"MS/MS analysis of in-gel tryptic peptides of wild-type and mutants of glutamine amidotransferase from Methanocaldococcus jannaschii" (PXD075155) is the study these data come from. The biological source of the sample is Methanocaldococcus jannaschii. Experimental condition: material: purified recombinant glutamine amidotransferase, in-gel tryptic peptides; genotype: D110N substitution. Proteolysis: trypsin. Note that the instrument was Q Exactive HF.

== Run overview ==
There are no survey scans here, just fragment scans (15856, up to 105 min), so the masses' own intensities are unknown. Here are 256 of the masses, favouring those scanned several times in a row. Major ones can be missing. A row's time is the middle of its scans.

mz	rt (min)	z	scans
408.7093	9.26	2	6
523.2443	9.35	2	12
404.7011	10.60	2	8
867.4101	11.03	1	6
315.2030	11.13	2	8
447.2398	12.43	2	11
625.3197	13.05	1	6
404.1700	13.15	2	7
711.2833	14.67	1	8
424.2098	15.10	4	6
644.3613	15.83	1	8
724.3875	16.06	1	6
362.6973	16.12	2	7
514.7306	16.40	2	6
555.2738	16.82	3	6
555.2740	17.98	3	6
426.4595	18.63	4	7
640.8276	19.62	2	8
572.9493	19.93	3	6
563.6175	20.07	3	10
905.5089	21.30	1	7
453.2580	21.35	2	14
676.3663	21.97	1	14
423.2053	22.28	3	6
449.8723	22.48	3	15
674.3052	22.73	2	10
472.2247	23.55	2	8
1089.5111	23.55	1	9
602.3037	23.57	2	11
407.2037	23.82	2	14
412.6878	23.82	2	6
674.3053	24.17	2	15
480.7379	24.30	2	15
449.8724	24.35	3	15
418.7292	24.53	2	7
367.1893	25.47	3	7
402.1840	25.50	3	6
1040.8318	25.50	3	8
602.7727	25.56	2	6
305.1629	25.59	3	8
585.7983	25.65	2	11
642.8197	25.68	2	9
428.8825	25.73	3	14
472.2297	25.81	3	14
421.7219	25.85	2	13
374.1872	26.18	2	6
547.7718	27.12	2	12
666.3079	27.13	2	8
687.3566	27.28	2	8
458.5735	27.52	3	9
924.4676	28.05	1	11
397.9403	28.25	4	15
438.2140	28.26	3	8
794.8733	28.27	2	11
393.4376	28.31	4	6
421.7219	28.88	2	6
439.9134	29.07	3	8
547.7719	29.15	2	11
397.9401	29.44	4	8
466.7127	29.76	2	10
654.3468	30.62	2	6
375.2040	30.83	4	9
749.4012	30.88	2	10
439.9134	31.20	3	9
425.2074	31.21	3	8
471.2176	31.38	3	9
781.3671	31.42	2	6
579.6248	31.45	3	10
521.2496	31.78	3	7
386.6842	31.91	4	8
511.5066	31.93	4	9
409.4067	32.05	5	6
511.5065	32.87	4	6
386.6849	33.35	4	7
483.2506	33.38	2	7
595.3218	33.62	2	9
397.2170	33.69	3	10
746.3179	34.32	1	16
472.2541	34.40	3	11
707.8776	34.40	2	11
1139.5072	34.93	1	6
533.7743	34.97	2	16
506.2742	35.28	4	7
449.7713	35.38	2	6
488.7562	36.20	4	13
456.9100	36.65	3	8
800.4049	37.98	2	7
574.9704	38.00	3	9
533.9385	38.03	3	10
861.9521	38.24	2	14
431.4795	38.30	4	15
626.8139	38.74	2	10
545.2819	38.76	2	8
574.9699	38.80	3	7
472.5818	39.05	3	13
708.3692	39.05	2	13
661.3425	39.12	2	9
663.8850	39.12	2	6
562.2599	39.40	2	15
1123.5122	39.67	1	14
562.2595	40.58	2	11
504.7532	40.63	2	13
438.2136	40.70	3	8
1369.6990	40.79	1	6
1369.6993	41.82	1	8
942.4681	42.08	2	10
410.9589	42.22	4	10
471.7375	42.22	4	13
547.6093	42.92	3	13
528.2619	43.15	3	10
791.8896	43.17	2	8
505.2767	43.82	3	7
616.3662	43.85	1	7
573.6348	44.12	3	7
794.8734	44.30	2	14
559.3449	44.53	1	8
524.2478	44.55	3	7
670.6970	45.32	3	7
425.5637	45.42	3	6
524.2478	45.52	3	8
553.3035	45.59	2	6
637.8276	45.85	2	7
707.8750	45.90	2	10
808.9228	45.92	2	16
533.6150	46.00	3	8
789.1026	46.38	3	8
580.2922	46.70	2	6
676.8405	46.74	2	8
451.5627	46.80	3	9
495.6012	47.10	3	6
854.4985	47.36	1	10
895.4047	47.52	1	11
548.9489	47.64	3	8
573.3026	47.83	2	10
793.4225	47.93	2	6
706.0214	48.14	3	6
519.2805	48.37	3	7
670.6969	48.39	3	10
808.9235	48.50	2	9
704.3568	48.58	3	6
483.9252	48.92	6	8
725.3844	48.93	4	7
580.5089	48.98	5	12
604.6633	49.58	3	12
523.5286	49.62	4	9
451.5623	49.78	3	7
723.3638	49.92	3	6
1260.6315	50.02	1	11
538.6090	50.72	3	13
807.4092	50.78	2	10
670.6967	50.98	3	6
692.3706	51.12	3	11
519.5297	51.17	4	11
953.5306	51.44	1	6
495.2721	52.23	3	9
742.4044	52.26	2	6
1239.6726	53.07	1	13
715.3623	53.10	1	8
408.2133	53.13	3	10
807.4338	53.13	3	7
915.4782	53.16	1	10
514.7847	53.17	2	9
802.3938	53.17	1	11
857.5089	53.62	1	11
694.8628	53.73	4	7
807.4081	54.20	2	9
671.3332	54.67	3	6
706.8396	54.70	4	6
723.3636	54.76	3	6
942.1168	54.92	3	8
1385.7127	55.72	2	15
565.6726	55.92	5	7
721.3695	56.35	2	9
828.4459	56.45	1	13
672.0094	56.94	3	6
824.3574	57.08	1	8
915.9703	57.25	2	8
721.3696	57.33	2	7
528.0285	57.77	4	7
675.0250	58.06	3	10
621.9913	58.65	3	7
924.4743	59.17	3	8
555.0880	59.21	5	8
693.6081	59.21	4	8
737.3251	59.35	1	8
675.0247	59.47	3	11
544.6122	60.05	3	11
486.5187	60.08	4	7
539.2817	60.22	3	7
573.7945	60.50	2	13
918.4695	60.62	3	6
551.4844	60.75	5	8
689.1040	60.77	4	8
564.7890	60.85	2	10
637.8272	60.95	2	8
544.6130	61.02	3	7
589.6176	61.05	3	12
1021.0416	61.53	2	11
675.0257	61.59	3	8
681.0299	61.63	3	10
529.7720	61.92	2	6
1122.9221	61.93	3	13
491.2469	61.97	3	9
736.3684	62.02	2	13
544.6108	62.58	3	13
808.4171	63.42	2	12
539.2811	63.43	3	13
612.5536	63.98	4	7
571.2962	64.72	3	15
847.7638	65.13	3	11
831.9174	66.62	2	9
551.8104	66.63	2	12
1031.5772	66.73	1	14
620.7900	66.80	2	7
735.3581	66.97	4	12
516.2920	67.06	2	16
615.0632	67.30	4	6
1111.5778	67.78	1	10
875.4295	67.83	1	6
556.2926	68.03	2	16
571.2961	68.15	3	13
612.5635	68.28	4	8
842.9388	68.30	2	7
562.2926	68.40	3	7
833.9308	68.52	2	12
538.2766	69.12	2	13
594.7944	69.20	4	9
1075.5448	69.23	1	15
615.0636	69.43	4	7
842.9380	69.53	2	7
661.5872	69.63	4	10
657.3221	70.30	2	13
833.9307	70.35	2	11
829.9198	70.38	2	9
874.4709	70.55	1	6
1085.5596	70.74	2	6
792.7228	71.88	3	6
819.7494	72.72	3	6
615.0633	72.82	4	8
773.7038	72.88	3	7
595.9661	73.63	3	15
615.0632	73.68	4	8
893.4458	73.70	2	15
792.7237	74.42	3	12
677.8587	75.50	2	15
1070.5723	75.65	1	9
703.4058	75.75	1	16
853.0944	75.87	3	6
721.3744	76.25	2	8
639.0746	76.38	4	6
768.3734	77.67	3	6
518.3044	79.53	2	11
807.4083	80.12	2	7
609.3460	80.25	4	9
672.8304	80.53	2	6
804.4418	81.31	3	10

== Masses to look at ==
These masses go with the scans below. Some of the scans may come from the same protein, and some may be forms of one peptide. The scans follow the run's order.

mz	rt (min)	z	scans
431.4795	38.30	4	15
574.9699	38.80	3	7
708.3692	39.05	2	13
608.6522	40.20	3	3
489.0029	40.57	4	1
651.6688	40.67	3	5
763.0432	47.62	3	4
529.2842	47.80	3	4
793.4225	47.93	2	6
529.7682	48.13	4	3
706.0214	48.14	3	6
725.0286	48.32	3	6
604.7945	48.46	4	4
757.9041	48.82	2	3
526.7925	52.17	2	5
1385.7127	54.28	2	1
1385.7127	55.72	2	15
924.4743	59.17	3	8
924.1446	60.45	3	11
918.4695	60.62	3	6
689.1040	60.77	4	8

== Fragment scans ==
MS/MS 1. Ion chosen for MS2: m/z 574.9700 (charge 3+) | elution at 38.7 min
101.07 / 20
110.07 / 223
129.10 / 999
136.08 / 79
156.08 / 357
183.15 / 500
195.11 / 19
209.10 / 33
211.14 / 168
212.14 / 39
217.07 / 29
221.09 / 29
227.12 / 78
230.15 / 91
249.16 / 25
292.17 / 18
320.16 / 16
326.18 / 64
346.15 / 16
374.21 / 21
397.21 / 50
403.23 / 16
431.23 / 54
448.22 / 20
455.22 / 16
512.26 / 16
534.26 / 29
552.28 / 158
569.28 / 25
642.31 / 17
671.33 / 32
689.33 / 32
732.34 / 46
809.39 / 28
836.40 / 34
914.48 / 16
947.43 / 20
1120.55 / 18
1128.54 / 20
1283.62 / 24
Plausible peptides: {"TKPIYGVQFHPEVAH": 0.98}
From: GMP synthase [glutamine-hydrolyzing] subunit A (guaAA, Q58970)
Annotated peaks:
101.07	Imm-Q
110.07	Imm-H
136.08	Imm-Y
156.08	y1
209.10	y2-H2O
212.14	b2-H2O
227.12	y2
230.15	b2
320.16	YGV internal
374.21	PIY internal
397.21	PEVA internal
431.23	PIYG internal
448.22	YGVQ internal
455.22	y4
512.26	VQFH internal
534.26	y5-H2O
552.28	y5
569.28	prec-NH3^3
642.31	y11^2
671.33	y6-H2O
689.33	y6
836.40	y7
947.43	y8-NH3
1120.55	y10
1283.62	y11

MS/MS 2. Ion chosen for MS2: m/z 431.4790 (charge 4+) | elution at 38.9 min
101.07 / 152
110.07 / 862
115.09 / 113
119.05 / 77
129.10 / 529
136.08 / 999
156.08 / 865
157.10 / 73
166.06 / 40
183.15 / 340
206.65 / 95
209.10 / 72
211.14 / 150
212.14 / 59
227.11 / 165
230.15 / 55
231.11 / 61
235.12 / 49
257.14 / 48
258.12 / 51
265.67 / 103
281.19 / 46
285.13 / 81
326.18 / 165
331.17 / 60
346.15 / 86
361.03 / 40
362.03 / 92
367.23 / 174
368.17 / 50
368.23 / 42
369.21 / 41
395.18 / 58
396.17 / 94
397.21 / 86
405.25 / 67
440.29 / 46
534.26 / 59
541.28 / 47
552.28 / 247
The same neutral mass as scan 1, at another charge and at about the same time. Shared peaks include that scan's b2, y1, y2 and y5.
Plausible peptides: {"TKPIYGVQFHPEVAH": 0.85}
From: GMP synthase [glutamine-hydrolyzing] subunit A (guaAA, Q58970)
Annotated peaks:
101.07	Imm-Q
110.07	Imm-H
129.10	GV-CO internal
136.08	Imm-Y
156.08	y1
157.10	GV internal
183.15	PI-CO internal
209.10	y2-H2O
211.14	PI internal
212.14	b2-H2O
227.11	y2
230.15	b2
235.12	HP internal
257.14	FH-CO internal
285.13	FH internal
397.21	PEVA internal
440.29	b4
534.26	y5-H2O
541.28	y14^3
552.28	y5

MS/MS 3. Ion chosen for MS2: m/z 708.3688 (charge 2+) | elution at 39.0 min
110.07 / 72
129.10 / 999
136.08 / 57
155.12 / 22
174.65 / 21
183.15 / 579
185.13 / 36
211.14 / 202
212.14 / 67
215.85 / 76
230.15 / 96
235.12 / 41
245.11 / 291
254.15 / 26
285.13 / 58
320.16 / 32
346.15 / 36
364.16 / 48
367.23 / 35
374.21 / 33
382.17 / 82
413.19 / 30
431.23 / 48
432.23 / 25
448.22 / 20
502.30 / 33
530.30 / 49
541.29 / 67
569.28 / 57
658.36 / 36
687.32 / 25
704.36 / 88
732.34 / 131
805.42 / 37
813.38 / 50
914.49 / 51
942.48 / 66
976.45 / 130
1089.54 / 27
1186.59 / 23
Against scan 1, the neutral mass is about 307.17 Da lighter. The peaks in common include scan 1's b2. Moved by the same mass: scan 1's y5 to 245.11 (y2 here), y6 to 382.17 (y3 here), y10 to 813.38 (y7 here), y11 to 976.45 (y8 here).
Plausible peptides: {"TKPIYGVQFHPE": 0.95}
From: GMP synthase [glutamine-hydrolyzing] subunit A (guaAA, Q58970)
Annotated peaks:
110.07	Imm-H
136.08	Imm-Y
212.14	b2-H2O
230.15	b2
245.11	y2
320.16	YGV internal
364.16	y3-H2O
374.21	PIY internal
382.17	y3
413.19	QFH internal
431.23	PIYG internal
432.23	GVQF internal
448.22	YGVQ internal
530.30	PIYGV internal
658.36	PIYGVQ internal
813.38	y7
976.45	y8
1089.54	y9
1186.59	y10

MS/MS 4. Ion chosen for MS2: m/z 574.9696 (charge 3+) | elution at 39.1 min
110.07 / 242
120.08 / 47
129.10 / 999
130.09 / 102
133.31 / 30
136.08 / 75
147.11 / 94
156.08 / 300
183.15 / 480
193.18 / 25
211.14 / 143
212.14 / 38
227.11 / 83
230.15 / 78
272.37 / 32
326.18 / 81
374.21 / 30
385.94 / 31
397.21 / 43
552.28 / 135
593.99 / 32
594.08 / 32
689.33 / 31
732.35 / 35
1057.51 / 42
The same neutral mass as scan 2, at another charge and at about the same time. Recurring here: scan 2's b2, y1, y2 and y5.
Plausible peptides: {"TKPIYGVQFHPEVAH": 0.90}
From: GMP synthase [glutamine-hydrolyzing] subunit A (guaAA, Q58970)
Annotated peaks:
110.07	Imm-H
120.08	Imm-F
136.08	Imm-Y
156.08	y1
227.11	y2
230.15	b2
326.18	y3
374.21	PIY internal
397.21	PEVA internal
552.28	y5
689.33	y6

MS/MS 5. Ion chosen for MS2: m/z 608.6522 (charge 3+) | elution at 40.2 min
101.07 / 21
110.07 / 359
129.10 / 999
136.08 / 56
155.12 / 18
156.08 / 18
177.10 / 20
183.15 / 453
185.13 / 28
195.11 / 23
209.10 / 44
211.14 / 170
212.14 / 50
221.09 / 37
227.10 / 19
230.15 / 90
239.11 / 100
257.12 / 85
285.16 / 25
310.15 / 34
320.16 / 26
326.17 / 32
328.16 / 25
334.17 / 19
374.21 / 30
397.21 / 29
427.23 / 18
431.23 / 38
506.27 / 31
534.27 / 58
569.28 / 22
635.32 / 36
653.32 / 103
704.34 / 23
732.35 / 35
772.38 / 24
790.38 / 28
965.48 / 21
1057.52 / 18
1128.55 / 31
Compared with scan 1, this peptide measures about 101.05 Da heavier. Recurring here: scan 1's b2. Moved by the same mass: that scan's y1 to 257.12 (y2 here), y2 to 328.16 (y3 here), y5 to 653.32 (y6 here), y6 to 790.38 (y7 here).
Plausible peptides: {"TKPIYGVQFHPEVAHT": 0.90}
From: GMP synthase [glutamine-hydrolyzing] subunit A (guaAA, Q58970)
Annotated peaks:
101.07	Imm-Q
110.07	Imm-H
136.08	Imm-Y
212.14	b2-H2O
230.15	b2
239.11	y2-H2O
257.12	y2
285.16	GVQ internal
310.15	y3-H2O
320.16	YGV internal
326.17	PEV internal
328.16	y3
334.17	IYG internal
374.21	PIY internal
397.21	PEVA internal
427.23	y4
431.23	PIYG internal
534.27	PEVAH internal
635.32	y6-H2O
653.32	y6
772.38	y7-H2O
790.38	y7

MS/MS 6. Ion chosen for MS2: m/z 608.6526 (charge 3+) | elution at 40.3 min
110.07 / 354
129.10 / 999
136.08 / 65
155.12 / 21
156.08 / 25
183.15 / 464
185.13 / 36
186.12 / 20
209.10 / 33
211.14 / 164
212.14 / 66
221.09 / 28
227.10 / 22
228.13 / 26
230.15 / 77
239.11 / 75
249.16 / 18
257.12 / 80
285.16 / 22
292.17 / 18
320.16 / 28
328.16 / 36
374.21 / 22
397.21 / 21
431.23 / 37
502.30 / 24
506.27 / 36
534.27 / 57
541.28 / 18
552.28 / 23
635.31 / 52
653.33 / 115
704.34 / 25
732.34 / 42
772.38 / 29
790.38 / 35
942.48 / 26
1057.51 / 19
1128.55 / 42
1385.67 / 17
The same precursor as scan 5 and at about the same time. The peaks in common include that scan's b2, y2, y3, y6 and y7.
Plausible peptides: {"TKPIYGVQFHPEVAHT": 0.90}
From: GMP synthase [glutamine-hydrolyzing] subunit A (guaAA, Q58970)
Annotated peaks:
110.07	Imm-H
136.08	Imm-Y
212.14	b2-H2O
230.15	b2
239.11	y2-H2O
257.12	y2
320.16	YGV internal
328.16	y3
374.21	PIY internal
397.21	PEVA internal
431.23	PIYG internal
502.30	KPIY internal
534.27	PEVAH internal
635.31	y6-H2O
653.33	y6
772.38	y7-H2O
790.38	y7

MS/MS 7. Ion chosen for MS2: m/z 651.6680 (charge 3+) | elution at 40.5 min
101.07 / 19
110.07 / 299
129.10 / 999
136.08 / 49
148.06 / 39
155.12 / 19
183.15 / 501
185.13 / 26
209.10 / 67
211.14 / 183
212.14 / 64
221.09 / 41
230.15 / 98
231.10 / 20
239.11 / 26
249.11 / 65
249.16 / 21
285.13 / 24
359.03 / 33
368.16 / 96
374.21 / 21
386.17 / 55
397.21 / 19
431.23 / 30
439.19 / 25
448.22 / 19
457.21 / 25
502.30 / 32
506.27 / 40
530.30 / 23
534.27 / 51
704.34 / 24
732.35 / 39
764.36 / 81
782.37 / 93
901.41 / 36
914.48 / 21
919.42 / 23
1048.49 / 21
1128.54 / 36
Compared with scan 6, the neutral mass is about 129.05 Da heavier. The peaks in common include that scan's b2. Shifted by that mass: that scan's y2 to 386.17 (y3 here), y3 to 457.21 (y4 here), y6 to 782.37 (y7 here), y7 to 919.42 (y8 here).
Plausible peptides: {"TKPIYGVQFHPEVAHTE": 0.90}
From: GMP synthase [glutamine-hydrolyzing] subunit A (guaAA, Q58970)
Annotated peaks:
101.07	Imm-Q
110.07	Imm-H
136.08	Imm-Y
148.06	y1
212.14	b2-H2O
230.15	b2
231.10	y2-H2O
249.11	y2
368.16	y3-H2O
374.21	PIY internal
386.17	y3
397.21	PEVA internal
431.23	PIYG internal
439.19	y4-H2O
448.22	YGVQ internal
457.21	y4
530.30	PIYGV internal
534.27	PEVAH internal
764.36	y7-H2O
782.37	y7
901.41	y8-H2O
919.42	y8
1048.49	y9-H2O

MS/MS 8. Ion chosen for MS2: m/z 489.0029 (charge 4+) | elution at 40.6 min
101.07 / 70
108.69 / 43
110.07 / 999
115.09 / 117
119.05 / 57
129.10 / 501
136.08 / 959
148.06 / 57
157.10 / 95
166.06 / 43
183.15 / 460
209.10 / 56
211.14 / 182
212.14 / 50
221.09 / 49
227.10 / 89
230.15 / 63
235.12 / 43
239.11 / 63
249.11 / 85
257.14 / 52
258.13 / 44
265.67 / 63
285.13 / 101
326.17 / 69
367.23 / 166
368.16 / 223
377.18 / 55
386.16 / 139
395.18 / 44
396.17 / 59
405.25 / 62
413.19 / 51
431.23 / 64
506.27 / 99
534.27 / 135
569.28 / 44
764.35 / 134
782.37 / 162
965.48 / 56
Same neutral mass as scan 7, at another charge and at about the same time. The peaks in common include scan 7's b2, y1, y2, y3 and y7.
Plausible peptides: {"TKPIYGVQFHPEVAHTE": 0.80}
From: GMP synthase [glutamine-hydrolyzing] subunit A (guaAA, Q58970), if the peptide is right
Annotated peaks:
101.07	Imm-Q
110.07	Imm-H
129.10	GV-CO internal
136.08	Imm-Y
148.06	y1
157.10	GV internal
183.15	PI-CO internal
209.10	AH internal
211.14	PI internal
212.14	b2-H2O
221.09	YG internal
227.10	PE internal
230.15	b2
235.12	HP internal
239.11	HT internal
249.11	y2
257.14	FH-CO internal
285.13	FH internal
326.17	PEV internal
368.16	y3-H2O
386.16	y3
413.19	QFH internal
431.23	PIYG internal
534.27	PEVAH internal
764.35	y7-H2O
782.37	y7

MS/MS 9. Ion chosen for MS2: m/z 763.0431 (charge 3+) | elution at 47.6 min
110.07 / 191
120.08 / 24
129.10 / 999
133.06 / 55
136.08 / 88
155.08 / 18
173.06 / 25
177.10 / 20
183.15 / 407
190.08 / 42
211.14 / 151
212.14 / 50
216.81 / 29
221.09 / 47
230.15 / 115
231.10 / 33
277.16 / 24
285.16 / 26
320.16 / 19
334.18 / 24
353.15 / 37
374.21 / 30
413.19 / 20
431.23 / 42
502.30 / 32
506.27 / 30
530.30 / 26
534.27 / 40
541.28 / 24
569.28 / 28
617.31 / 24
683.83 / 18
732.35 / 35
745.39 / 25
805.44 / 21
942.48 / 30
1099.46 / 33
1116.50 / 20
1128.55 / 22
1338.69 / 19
Plausible peptides: {"TKPIYGVQFHPEVAHTEYGN": 0.90}
From: GMP synthase [glutamine-hydrolyzing] subunit A (guaAA, Q58970)
Annotated peaks:
110.07	Imm-H
120.08	Imm-F
133.06	y1
136.08	Imm-Y
173.06	y2-NH3
190.08	y2
212.14	b2-H2O
230.15	b2
320.16	YGV internal
334.18	IYG internal
353.15	y3
413.19	QFH internal
431.23	PIYG internal
502.30	KPIY internal
530.30	PIYGV internal
534.27	PEVAH internal
1099.46	y10-NH3
1116.50	y10

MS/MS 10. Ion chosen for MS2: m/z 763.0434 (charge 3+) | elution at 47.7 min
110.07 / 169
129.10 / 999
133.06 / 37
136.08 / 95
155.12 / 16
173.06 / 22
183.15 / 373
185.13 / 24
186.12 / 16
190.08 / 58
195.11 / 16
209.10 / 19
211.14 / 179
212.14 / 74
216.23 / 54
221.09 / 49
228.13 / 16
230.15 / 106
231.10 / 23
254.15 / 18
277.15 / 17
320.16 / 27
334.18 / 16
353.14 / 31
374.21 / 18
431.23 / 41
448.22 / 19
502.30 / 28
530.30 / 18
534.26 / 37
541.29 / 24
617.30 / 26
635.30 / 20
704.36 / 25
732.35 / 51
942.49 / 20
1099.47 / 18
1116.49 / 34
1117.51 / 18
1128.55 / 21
Same precursor as scan 9 and at about the same time. Recurring here: scan 9's b2, y1, y2, y3 and y10.
Plausible peptides: {"TKPIYGVQFHPEVAHTEYGN": 0.85}
From: GMP synthase [glutamine-hydrolyzing] subunit A (guaAA, Q58970)
Annotated peaks:
110.07	Imm-H
133.06	y1
136.08	Imm-Y
173.06	y2-NH3
190.08	y2
212.14	b2-H2O
230.15	b2
320.16	YGV internal
334.18	IYG internal
353.14	y3
374.21	PIY internal
431.23	PIYG internal
448.22	YGVQ internal
502.30	KPIY internal
530.30	PIYGV internal
534.26	PEVAH internal
1099.47	y10-NH3
1116.49	y10

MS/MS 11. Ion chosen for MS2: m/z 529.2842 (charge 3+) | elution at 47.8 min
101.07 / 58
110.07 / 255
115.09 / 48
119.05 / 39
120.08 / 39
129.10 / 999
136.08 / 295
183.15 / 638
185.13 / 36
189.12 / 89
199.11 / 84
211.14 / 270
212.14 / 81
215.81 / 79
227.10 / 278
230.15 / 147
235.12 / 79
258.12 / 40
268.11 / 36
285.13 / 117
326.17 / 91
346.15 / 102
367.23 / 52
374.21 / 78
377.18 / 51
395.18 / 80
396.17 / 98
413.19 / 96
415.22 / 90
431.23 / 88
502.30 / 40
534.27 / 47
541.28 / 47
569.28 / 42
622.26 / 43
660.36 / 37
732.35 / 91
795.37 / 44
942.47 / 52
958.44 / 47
Compared with scan 4, the neutral mass is about 137.06 Da lighter. Shared peaks include that scan's b2. Shifted by that mass: scan 4's y3 to 189.12 (y2 here), y5 to 415.22 (y4 here).
Plausible peptides: {"TKPIYGVQFHPEVA": 0.75}
From: GMP synthase [glutamine-hydrolyzing] subunit A (guaAA, Q58970), if the peptide is right
Annotated peaks:
101.07	Imm-Q
110.07	Imm-H
120.08	Imm-F
136.08	Imm-Y
189.12	y2
212.14	b2-H2O
230.15	b2
326.17	PEV internal
374.21	PIY internal
413.19	QFH internal
415.22	y4
431.23	PIYG internal
502.30	KPIY internal
534.27	y5-H2O
660.36	b6

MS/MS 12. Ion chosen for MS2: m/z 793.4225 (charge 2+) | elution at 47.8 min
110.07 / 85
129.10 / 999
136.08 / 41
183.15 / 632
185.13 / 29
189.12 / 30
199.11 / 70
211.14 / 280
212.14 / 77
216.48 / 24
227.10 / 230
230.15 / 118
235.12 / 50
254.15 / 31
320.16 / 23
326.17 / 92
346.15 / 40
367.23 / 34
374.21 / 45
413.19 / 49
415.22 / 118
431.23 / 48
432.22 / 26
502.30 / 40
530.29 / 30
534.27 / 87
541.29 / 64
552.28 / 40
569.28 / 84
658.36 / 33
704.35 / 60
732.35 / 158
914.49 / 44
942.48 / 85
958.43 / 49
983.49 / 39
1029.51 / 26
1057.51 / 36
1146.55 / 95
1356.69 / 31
Compared with scan 4, this peptide measures about 137.06 Da lighter. Shared peaks include scan 4's b2. Moved by the same mass: scan 4's y3 to 189.12 (y2 here), y5 to 415.22 (y4 here), y6 to 552.28 (y5 here).
Plausible peptides: {"TKPIYGVQFHPEVA": 0.90}
From: GMP synthase [glutamine-hydrolyzing] subunit A (guaAA, Q58970)
Annotated peaks:
110.07	Imm-H
136.08	Imm-Y
189.12	y2
212.14	b2-H2O
230.15	b2
415.22	y4
534.27	y5-H2O
552.28	y5
983.49	y9
1146.55	y10
1356.69	y12

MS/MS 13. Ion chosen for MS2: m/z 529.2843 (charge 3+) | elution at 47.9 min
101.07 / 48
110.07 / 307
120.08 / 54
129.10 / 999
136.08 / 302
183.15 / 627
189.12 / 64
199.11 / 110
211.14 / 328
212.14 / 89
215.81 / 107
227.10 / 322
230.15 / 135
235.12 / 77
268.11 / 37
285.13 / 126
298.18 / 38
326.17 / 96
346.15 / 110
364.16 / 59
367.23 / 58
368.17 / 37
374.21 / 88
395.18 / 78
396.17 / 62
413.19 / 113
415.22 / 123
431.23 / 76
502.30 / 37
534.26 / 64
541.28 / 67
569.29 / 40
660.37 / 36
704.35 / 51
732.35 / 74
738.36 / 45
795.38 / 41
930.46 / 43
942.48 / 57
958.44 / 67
The same neutral mass as scan 12, in a different charge state and at about the same time. Shared peaks include scan 12's b2, y2 and y4.
Plausible peptides: {"TKPIYGVQFHPEVA": 0.75}
From: GMP synthase [glutamine-hydrolyzing] subunit A (guaAA, Q58970), if the peptide is right
Annotated peaks:
101.07	Imm-Q
110.07	Imm-H
120.08	Imm-F
136.08	Imm-Y
189.12	y2
212.14	b2-H2O
230.15	b2
326.17	PEV internal
346.15	HPE-H2O internal
364.16	HPE internal
374.21	PIY internal
413.19	QFH internal
415.22	y4
431.23	PIYG internal
502.30	KPIY internal
534.26	y5-H2O
660.37	b6

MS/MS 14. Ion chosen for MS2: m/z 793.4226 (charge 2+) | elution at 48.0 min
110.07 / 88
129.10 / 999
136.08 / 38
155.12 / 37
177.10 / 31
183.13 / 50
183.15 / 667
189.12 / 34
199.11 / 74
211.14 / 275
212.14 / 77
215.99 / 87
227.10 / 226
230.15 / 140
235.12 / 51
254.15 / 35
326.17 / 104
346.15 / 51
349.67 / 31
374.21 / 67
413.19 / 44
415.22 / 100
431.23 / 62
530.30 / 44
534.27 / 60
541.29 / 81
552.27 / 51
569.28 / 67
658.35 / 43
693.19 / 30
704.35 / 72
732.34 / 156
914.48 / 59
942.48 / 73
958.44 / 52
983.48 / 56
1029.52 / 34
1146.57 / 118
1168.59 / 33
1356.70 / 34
Same precursor as scan 12 and at about the same time. Shared peaks include that scan's b2, y2, y4, y5, y9, y10 and y12.
Plausible peptides: {"TKPIYGVQFHPEVA": 0.85}
From: GMP synthase [glutamine-hydrolyzing] subunit A (guaAA, Q58970)
Annotated peaks:
110.07	Imm-H
136.08	Imm-Y
189.12	y2
212.14	b2-H2O
230.15	b2
415.22	y4
534.27	y5-H2O
552.27	y5
983.48	y9
1146.57	y10
1356.70	y12

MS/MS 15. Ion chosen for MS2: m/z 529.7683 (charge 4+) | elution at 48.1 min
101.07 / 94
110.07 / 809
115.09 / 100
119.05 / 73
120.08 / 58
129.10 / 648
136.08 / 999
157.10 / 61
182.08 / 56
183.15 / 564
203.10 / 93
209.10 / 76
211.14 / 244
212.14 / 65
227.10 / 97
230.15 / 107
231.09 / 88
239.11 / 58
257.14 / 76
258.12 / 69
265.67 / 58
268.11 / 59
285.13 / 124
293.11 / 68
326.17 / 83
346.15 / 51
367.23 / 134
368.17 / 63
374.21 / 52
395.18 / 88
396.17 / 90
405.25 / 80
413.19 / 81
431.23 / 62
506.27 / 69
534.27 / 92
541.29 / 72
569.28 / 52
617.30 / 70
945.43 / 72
Against scan 9, this peptide measures about 171.06 Da lighter. Recurring here: scan 9's b2. Shifted by that mass: scan 9's y3 to 182.08 (y1 here), y10 to 945.43 (y8 here).
Plausible peptides: {"TKPIYGVQFHPEVAHTEY": 0.50}
From: GMP synthase [glutamine-hydrolyzing] subunit A (guaAA, Q58970), if the peptide is right
Annotated peaks:
101.07	Imm-Q
110.07	Imm-H
120.08	Imm-F
136.08	Imm-Y
182.08	y1
212.14	b2-H2O
230.15	b2
293.11	y2-H2O
326.17	PEV internal
374.21	PIY internal
413.19	QFH internal
431.23	PIYG internal
534.27	PEVAH internal
945.43	y8

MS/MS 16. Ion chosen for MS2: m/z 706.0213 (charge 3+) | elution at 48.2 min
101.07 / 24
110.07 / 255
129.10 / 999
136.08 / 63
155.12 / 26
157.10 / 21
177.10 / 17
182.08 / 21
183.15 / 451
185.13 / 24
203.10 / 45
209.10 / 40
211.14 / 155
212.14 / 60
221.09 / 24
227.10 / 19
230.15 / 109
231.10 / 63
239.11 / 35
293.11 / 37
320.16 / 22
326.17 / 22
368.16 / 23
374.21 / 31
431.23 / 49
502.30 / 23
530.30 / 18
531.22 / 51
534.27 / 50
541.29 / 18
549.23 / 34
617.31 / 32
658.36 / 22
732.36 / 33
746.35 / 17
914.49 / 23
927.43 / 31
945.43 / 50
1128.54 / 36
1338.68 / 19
Relative to scan 7, this peptide measures about 163.06 Da heavier. Shared peaks include scan 7's b2. Moved by the same mass: scan 7's y3 to 549.23 (y4 here), y7 to 945.43 (y8 here).
Plausible peptides: {"TKPIYGVQFHPEVAHTEY": 0.60}
From: GMP synthase [glutamine-hydrolyzing] subunit A (guaAA, Q58970), if the peptide is right
Annotated peaks:
101.07	Imm-Q
110.07	Imm-H
136.08	Imm-Y
182.08	y1
212.14	b2-H2O
230.15	b2
293.11	y2-H2O
320.16	YGV internal
326.17	PEV internal
374.21	PIY internal
431.23	PIYG internal
502.30	KPIY internal
531.22	y4-H2O
534.27	PEVAH internal
549.23	y4
658.36	PIYGVQ internal
927.43	y8-H2O
945.43	y8

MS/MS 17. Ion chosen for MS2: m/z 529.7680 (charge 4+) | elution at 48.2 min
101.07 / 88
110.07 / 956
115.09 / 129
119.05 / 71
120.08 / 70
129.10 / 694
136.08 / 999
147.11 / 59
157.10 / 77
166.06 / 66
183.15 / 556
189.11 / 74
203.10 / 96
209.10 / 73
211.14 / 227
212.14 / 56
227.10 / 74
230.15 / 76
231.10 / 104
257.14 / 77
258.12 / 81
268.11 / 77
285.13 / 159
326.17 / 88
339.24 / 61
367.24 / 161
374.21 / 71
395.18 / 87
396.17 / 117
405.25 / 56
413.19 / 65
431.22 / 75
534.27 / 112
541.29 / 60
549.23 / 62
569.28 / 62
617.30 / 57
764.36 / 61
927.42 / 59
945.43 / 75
Relative to scan 7, the neutral mass is about 163.06 Da heavier. Shared peaks include that scan's b2. Moved by the same mass: that scan's y3 to 549.23 (y4 here), y7 to 945.43 (y8 here).
Plausible peptides: {"TKPIYGVQFHPEVAHTEY": 0.55}
From: GMP synthase [glutamine-hydrolyzing] subunit A (guaAA, Q58970), if the peptide is right
Annotated peaks:
101.07	Imm-Q
110.07	Imm-H
120.08	Imm-F
136.08	Imm-Y
212.14	b2-H2O
230.15	b2
326.17	PEV internal
339.24	KPI internal
374.21	PIY internal
413.19	QFH internal
534.27	PEVAH internal
549.23	y4
927.42	y8-H2O
945.43	y8

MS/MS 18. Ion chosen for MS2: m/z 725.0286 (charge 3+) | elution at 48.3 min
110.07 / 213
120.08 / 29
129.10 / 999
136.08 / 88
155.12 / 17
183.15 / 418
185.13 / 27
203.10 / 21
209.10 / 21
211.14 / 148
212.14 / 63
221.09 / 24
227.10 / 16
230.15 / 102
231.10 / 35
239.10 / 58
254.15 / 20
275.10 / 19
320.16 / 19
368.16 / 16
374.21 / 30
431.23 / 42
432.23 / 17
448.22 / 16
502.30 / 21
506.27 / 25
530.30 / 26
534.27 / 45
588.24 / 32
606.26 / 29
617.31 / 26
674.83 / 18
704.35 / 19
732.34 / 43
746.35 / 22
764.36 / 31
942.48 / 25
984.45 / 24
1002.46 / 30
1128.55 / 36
Against scan 9, the neutral mass is about 114.04 Da lighter. Shared peaks include that scan's b2. Moved by the same mass: scan 9's y3 to 239.10 (y2 here), y10 to 1002.46 (y9 here).
Plausible peptides: {"TKPIYGVQFHPEVAHTEYG": 0.60}
From: GMP synthase [glutamine-hydrolyzing] subunit A (guaAA, Q58970), if the peptide is right
Annotated peaks:
110.07	Imm-H
120.08	Imm-F
136.08	Imm-Y
212.14	b2-H2O
221.09	y2-H2O
230.15	b2
239.10	y2
320.16	YGV internal
368.16	HTE internal
374.21	PIY internal
431.23	PIYG internal
448.22	YGVQ internal
502.30	KPIY internal
530.30	PIYGV internal
534.27	PEVAH internal
588.24	y5-H2O
606.26	y5
984.45	y9-H2O
1002.46	y9

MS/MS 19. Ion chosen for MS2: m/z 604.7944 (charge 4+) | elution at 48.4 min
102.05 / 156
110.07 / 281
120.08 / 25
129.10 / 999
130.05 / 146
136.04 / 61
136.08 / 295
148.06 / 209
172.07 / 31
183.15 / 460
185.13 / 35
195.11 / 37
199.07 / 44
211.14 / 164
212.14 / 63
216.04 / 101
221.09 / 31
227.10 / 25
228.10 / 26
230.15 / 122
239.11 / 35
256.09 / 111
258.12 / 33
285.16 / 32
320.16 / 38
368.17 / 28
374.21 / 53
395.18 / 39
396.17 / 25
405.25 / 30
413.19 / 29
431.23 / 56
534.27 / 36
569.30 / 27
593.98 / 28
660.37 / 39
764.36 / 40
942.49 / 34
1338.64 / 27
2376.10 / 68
Plausible peptides: {"TKPIYGVQFHPEVAHTEYGNE": 0.60}
From: GMP synthase [glutamine-hydrolyzing] subunit A (guaAA, Q58970), if the peptide is right
Annotated peaks:
102.05	Imm-E
110.07	Imm-H
120.08	Imm-F
130.05	y1-H2O
136.08	Imm-Y
148.06	y1
212.14	b2-H2O
230.15	b2
285.16	GVQ internal
320.16	YGV internal
374.21	PIY internal
413.19	QFH internal
431.23	PIYG internal
534.27	PEVAH internal
660.37	b6

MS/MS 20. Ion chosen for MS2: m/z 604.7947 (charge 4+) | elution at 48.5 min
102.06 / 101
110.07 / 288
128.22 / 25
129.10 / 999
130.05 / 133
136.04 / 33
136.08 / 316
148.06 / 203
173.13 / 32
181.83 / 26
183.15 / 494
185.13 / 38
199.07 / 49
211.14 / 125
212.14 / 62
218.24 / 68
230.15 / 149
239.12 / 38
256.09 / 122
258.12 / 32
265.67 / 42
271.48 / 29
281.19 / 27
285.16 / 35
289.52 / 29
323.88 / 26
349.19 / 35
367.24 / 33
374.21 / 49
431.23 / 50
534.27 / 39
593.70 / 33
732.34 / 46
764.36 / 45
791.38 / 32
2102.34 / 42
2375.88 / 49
Plausible peptides: {"TKPIYGVQFHPEVAHTEYGNE": 0.60}
From: GMP synthase [glutamine-hydrolyzing] subunit A (guaAA, Q58970), if the peptide is right
Annotated peaks:
102.06	Imm-E
110.07	Imm-H
130.05	y1-H2O
136.08	Imm-Y
148.06	y1
212.14	b2-H2O
230.15	b2
374.21	PIY internal
431.23	PIYG internal
534.27	PEVAH internal

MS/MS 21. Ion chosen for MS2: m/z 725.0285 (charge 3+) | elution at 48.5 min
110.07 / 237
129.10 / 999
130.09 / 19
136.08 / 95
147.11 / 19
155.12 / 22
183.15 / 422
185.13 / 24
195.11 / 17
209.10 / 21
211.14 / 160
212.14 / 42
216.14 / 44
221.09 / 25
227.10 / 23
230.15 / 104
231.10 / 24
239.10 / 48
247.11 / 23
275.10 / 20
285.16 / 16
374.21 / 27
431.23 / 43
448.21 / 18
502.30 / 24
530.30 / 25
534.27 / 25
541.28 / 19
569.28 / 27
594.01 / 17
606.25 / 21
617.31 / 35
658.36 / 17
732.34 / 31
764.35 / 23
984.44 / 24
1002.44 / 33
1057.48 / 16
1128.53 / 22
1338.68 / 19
Relative to scan 9, this peptide measures about 114.04 Da lighter. The peaks in common include scan 9's b2. Moved by the same mass: scan 9's y3 to 239.10 (y2 here), y10 to 1002.44 (y9 here).
Plausible peptides: {"TKPIYGVQFHPEVAHTEYG": 0.60}
From: GMP synthase [glutamine-hydrolyzing] subunit A (guaAA, Q58970), if the peptide is right
Annotated peaks:
110.07	Imm-H
136.08	Imm-Y
212.14	b2-H2O
221.09	y2-H2O
230.15	b2
239.10	y2
374.21	PIY internal
431.23	PIYG internal
502.30	KPIY internal
530.30	PIYGV internal
534.27	PEVAH internal
606.25	y5
984.44	y9-H2O
1002.44	y9

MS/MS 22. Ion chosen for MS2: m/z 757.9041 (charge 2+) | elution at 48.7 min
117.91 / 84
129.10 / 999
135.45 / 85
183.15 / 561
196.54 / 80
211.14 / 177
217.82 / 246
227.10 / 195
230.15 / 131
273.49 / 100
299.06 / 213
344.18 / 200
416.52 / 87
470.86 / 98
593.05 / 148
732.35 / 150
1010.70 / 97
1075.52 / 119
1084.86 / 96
Compared with scan 12, this peptide measures about 71.04 Da lighter. Recurring here: scan 12's b2. Shifted by that mass: that scan's y4 to 344.18 (y3 here), y10 to 1075.52 (y9 here).
Plausible peptides: {"TKPIYGVQFHPEV": 0.75}
From: GMP synthase [glutamine-hydrolyzing] subunit A (guaAA, Q58970), if the peptide is right
Annotated peaks:
230.15	b2
344.18	y3
1075.52	y9

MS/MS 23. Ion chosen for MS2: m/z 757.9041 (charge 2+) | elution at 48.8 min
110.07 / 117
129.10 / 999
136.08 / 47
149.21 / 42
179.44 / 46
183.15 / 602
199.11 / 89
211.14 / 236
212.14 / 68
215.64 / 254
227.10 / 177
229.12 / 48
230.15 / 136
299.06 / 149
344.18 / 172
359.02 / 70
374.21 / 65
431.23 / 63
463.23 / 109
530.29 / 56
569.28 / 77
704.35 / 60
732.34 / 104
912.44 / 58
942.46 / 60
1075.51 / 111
Compared with scan 12, the neutral mass is about 71.04 Da lighter. Recurring here: that scan's b2. Moved by the same mass: scan 12's y4 to 344.18 (y3 here), y9 to 912.44 (y8 here), y10 to 1075.51 (y9 here).
Plausible peptides: {"TKPIYGVQFHPEV": 0.85}
From: GMP synthase [glutamine-hydrolyzing] subunit A (guaAA, Q58970)
Annotated peaks:
110.07	Imm-H
136.08	Imm-Y
212.14	b2-H2O
229.12	y2-H2O
230.15	b2
344.18	y3
374.21	PIY internal
431.23	PIYG internal
463.23	y4-H2O
912.44	y8
1075.51	y9

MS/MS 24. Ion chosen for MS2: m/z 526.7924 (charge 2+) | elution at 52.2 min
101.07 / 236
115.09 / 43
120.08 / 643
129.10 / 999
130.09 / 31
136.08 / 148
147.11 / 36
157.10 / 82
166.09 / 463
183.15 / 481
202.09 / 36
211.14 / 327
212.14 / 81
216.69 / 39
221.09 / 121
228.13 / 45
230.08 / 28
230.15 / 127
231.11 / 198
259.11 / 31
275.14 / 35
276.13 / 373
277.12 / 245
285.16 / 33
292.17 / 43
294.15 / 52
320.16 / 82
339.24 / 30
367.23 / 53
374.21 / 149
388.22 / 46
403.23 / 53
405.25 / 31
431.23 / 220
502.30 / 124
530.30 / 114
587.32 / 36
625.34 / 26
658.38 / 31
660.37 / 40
Plausible peptides: {"TKPIYGVQF": 0.98}
From: GMP synthase [glutamine-hydrolyzing] subunit A (guaAA, Q58970)
Annotated peaks:
101.07	Imm-Q
120.08	Imm-F
136.08	Imm-Y
166.09	y1
212.14	b2-H2O
230.15	b2
276.13	y2-H2O
277.12	y2-NH3
285.16	GVQ internal
294.15	y2
320.16	YGV internal
339.24	KPI internal
374.21	PIY internal
431.23	PIYG internal
502.30	KPIY internal
530.30	PIYGV internal
660.37	b6

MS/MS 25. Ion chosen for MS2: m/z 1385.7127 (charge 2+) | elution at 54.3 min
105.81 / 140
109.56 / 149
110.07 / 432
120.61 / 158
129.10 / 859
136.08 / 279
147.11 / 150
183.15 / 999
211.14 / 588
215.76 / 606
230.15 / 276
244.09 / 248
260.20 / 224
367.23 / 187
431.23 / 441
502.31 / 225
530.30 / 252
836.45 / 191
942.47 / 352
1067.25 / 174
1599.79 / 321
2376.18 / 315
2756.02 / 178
Relative to scan 10, the neutral mass is about 483.30 Da heavier. Recurring here: that scan's b2. Moved by the same mass: scan 10's y3 to 836.45 (y7 here), y10 to 1599.79 (y14 here).
Plausible peptides: {"TKPIYGVQFHPEVAHTEYGNEILK": 0.90}
From: GMP synthase [glutamine-hydrolyzing] subunit A (guaAA, Q58970)
Annotated peaks:
110.07	Imm-H
129.10	y1-H2O
136.08	Imm-Y
147.11	y1
230.15	b2
260.20	y2
431.23	PIYG internal
502.31	KPIY internal
530.30	PIYGV internal
836.45	y7
942.47	y16^2
1599.79	y14

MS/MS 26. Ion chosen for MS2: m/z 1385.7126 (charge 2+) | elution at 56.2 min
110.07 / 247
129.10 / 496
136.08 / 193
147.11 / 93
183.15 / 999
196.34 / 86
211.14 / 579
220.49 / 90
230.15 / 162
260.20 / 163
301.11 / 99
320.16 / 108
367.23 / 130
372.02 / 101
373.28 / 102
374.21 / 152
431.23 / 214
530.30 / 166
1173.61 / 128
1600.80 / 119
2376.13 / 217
Same precursor as scan 25, but 2 min later. Shared peaks include scan 25's b2, y1 and y2.
Plausible peptides: {"TKPIYGVQFHPEVAHTEYGNEILK": 0.60}
From: GMP synthase [glutamine-hydrolyzing] subunit A (guaAA, Q58970), if the peptide is right
Annotated peaks:
110.07	Imm-H
129.10	y1-H2O
136.08	Imm-Y
147.11	y1
230.15	b2
260.20	y2
301.11	GNE internal
320.16	YGV internal
373.28	y3
374.21	PIY internal
431.23	PIYG internal
530.30	PIYGV internal

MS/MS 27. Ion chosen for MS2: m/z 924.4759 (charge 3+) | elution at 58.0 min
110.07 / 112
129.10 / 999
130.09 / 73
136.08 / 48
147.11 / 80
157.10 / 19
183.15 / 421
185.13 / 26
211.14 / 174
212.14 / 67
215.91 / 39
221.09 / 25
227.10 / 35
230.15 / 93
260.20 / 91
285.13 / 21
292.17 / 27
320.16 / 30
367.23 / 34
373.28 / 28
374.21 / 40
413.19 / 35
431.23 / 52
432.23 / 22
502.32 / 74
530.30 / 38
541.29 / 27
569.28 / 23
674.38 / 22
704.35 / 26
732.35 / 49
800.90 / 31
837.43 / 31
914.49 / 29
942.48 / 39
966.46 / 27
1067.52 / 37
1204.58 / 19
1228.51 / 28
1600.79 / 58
Compared with scan 25, this peptide measures about 1.00 Da heavier. The peaks in common include scan 25's b2, y1 and y2. Moved by the same mass: that scan's y7 to 837.43, y14 to 1600.79.
Plausible peptides: {"TKPIYGVQFHPEVAHTEYGN[+0.9840]EILK": 0.90}
From: GMP synthase [glutamine-hydrolyzing] subunit A (guaAA, Q58970)
Annotated peaks:
110.07	Imm-H
129.10	y1-H2O
130.09	y1-NH3
136.08	Imm-Y
147.11	y1
212.14	b2-H2O
230.15	b2
260.20	y2
320.16	YGV internal
373.28	y3
374.21	PIY internal
413.19	QFH internal
431.23	PIYG internal
432.23	GVQF internal
502.32	y4
530.30	PIYGV internal
800.90	y14^2
837.43	y7
1067.52	y9
1204.58	y10
1600.79	y14

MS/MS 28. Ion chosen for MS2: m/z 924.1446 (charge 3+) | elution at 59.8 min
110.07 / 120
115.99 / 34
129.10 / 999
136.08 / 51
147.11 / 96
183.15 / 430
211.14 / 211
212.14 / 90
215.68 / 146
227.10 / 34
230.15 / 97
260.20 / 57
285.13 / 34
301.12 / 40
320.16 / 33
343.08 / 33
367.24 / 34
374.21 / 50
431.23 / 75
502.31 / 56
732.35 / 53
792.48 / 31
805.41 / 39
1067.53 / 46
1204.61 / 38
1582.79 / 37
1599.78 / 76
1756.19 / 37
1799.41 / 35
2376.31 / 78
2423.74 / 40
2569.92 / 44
The same neutral mass as scan 25, at another charge, but 6 min later. The peaks in common include that scan's b2, y1, y2 and y14.
Plausible peptides: {"TKPIYGVQFHPEVAHTEYGNEILK": 0.60}
From: GMP synthase [glutamine-hydrolyzing] subunit A (guaAA, Q58970), if the peptide is right
Annotated peaks:
110.07	Imm-H
129.10	y1-H2O
136.08	Imm-Y
147.11	y1
212.14	b2-H2O
230.15	b2
260.20	y2
1582.79	y14-NH3
1599.78	y14

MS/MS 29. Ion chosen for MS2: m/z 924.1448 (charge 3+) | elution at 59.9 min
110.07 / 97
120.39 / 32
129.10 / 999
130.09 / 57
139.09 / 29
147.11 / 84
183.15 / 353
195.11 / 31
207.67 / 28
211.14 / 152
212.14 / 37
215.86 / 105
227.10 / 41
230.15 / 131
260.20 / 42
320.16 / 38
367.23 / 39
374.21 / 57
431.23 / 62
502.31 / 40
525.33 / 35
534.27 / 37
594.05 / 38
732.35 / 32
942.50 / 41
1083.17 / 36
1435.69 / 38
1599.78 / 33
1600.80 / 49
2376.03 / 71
Same neutral mass as scan 25, at another charge, but 6 min later. Recurring here: that scan's b2, y1, y2 and y14.
Plausible peptides: {"TKPIYGVQFHPEVAHTEYGNEILK": 0.60}
From: GMP synthase [glutamine-hydrolyzing] subunit A (guaAA, Q58970), if the peptide is right
Annotated peaks:
110.07	Imm-H
129.10	y1-H2O
130.09	y1-NH3
147.11	y1
212.14	b2-H2O
230.15	b2
260.20	y2
1599.78	y14
1600.80	y14 isotope

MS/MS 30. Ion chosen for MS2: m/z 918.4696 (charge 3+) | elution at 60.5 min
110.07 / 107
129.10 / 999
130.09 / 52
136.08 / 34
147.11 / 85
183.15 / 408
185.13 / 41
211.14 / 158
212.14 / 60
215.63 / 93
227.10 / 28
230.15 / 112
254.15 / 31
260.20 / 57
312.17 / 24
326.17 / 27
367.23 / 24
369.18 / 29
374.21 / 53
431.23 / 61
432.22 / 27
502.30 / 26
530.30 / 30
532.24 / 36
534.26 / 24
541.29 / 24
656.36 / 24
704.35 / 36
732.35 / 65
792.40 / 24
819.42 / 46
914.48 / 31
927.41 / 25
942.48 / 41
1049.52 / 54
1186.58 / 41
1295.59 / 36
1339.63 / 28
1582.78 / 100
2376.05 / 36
Plausible peptides: {"TKPIYGVQFHPEVAHTEYGN[-17.0265]EILK": 0.35}
From: GMP synthase [glutamine-hydrolyzing] subunit A (guaAA, Q58970), if the peptide is right
Annotated peaks:
110.07	Imm-H
129.10	y1-H2O
130.09	y1-NH3
136.08	Imm-Y
147.11	y1
212.14	b2-H2O
230.15	b2
260.20	y2
326.17	PEV internal
374.21	PIY internal
431.23	PIYG internal
432.22	GVQF internal
502.30	KPIY internal
530.30	PIYGV internal
656.36	y6
819.42	y7
1049.52	y9
1186.58	y10
1582.78	y14

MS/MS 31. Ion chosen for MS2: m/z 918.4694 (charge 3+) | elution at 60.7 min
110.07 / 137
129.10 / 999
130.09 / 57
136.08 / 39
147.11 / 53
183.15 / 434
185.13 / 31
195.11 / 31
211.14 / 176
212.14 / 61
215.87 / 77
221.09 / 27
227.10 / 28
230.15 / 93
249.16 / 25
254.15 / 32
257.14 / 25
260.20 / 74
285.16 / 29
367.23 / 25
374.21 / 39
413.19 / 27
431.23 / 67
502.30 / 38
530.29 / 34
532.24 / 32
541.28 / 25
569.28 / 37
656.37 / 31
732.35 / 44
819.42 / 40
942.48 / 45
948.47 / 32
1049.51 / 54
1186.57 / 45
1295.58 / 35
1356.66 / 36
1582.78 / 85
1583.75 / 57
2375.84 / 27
Plausible peptides: {"TKPIYGVQFHPEVAHTEYGN[-17.0265]EILK": 0.35}
From: GMP synthase [glutamine-hydrolyzing] subunit A (guaAA, Q58970), if the peptide is right
Annotated peaks:
110.07	Imm-H
129.10	y1-H2O
130.09	y1-NH3
136.08	Imm-Y
147.11	y1
212.14	b2-H2O
230.15	b2
260.20	y2
285.16	GVQ internal
374.21	PIY internal
413.19	QFH internal
431.23	PIYG internal
502.30	KPIY internal
656.37	y6
819.42	y7
948.47	y8
1049.51	y9
1186.57	y10
1582.78	y14

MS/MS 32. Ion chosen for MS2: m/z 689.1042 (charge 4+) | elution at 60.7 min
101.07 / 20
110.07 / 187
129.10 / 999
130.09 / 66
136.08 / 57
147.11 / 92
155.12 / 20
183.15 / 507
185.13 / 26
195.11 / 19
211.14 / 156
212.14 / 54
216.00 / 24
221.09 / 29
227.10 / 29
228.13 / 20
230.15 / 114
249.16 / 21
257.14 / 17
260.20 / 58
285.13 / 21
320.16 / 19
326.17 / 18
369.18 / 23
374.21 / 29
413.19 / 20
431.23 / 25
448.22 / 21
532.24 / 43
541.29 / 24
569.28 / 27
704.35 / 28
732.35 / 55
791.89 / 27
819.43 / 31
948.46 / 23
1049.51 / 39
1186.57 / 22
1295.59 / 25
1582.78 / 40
Plausible peptides: {"TKPIYGVQFHPEVAHTEYGN[-17.0265]EILK": 0.35}
From: GMP synthase [glutamine-hydrolyzing] subunit A (guaAA, Q58970), if the peptide is right
Annotated peaks:
101.07	Imm-Q
110.07	Imm-H
129.10	y1-H2O
130.09	y1-NH3
136.08	Imm-Y
147.11	y1
212.14	b2-H2O
230.15	b2
260.20	y2
320.16	YGV internal
326.17	PEV internal
374.21	PIY internal
413.19	QFH internal
431.23	PIYG internal
448.22	YGVQ internal
791.89	y14^2
819.43	y7
948.46	y8
1049.51	y9
1186.57	y10
1582.78	y14

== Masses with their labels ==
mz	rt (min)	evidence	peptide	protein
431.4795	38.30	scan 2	TKPIYGVQFHPEVAH	guaAA
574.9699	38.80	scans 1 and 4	TKPIYGVQFHPEVAH	guaAA
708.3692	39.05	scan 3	TKPIYGVQFHPE	guaAA
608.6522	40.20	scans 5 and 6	TKPIYGVQFHPEVAHT	guaAA
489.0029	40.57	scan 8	TKPIYGVQFHPEVAHTE (uncertain)	guaAA, if the peptide is right
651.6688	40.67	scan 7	TKPIYGVQFHPEVAHTE	guaAA
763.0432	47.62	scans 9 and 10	TKPIYGVQFHPEVAHTEYGN	guaAA
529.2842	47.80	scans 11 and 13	TKPIYGVQFHPEVA (uncertain)	guaAA, if the peptide is right
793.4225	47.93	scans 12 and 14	TKPIYGVQFHPEVA	guaAA
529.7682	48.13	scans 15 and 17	TKPIYGVQFHPEVAHTEY (uncertain)	guaAA, if the peptide is right
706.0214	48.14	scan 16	TKPIYGVQFHPEVAHTEY (uncertain)	guaAA, if the peptide is right
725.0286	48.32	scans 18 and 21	TKPIYGVQFHPEVAHTEYG (uncertain)	guaAA, if the peptide is right
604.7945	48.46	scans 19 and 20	TKPIYGVQFHPEVAHTEYGNE (uncertain)	guaAA, if the peptide is right
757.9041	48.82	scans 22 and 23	TKPIYGVQFHPEV	guaAA
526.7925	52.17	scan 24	TKPIYGVQF	guaAA
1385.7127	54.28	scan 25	TKPIYGVQFHPEVAHTEYGNEILK	guaAA
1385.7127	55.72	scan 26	TKPIYGVQFHPEVAHTEYGNEILK (uncertain)	guaAA, if the peptide is right
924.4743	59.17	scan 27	TKPIYGVQFHPEVAHTEYGN[+0.9840]EILK	guaAA
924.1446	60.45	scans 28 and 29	TKPIYGVQFHPEVAHTEYGNEILK (uncertain)	guaAA, if the peptide is right
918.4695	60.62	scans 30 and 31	TKPIYGVQFHPEVAHTEYGN[-17.0265]EILK (only a guess)	guaAA, if the peptide is right
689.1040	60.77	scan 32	TKPIYGVQFHPEVAHTEYGN[-17.0265]EILK (only a guess)	guaAA, if the peptide is right

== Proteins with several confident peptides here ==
- Scans 1, 2, 3, 4, 5, 6, 7, 9, 10, 12, 14, 23, 24, 25 and 27: 9 peptides of GMP synthase [glutamine-hydrolyzing] subunit A (guaAA, Q58970). These scans cover residues 154-177 of its 188 residues. Scans 8, 11, 13, 15, 16, 17, 18, 19, 20, 21, 22, 26, 28, 29, 30, 31 and 32 may belong here too.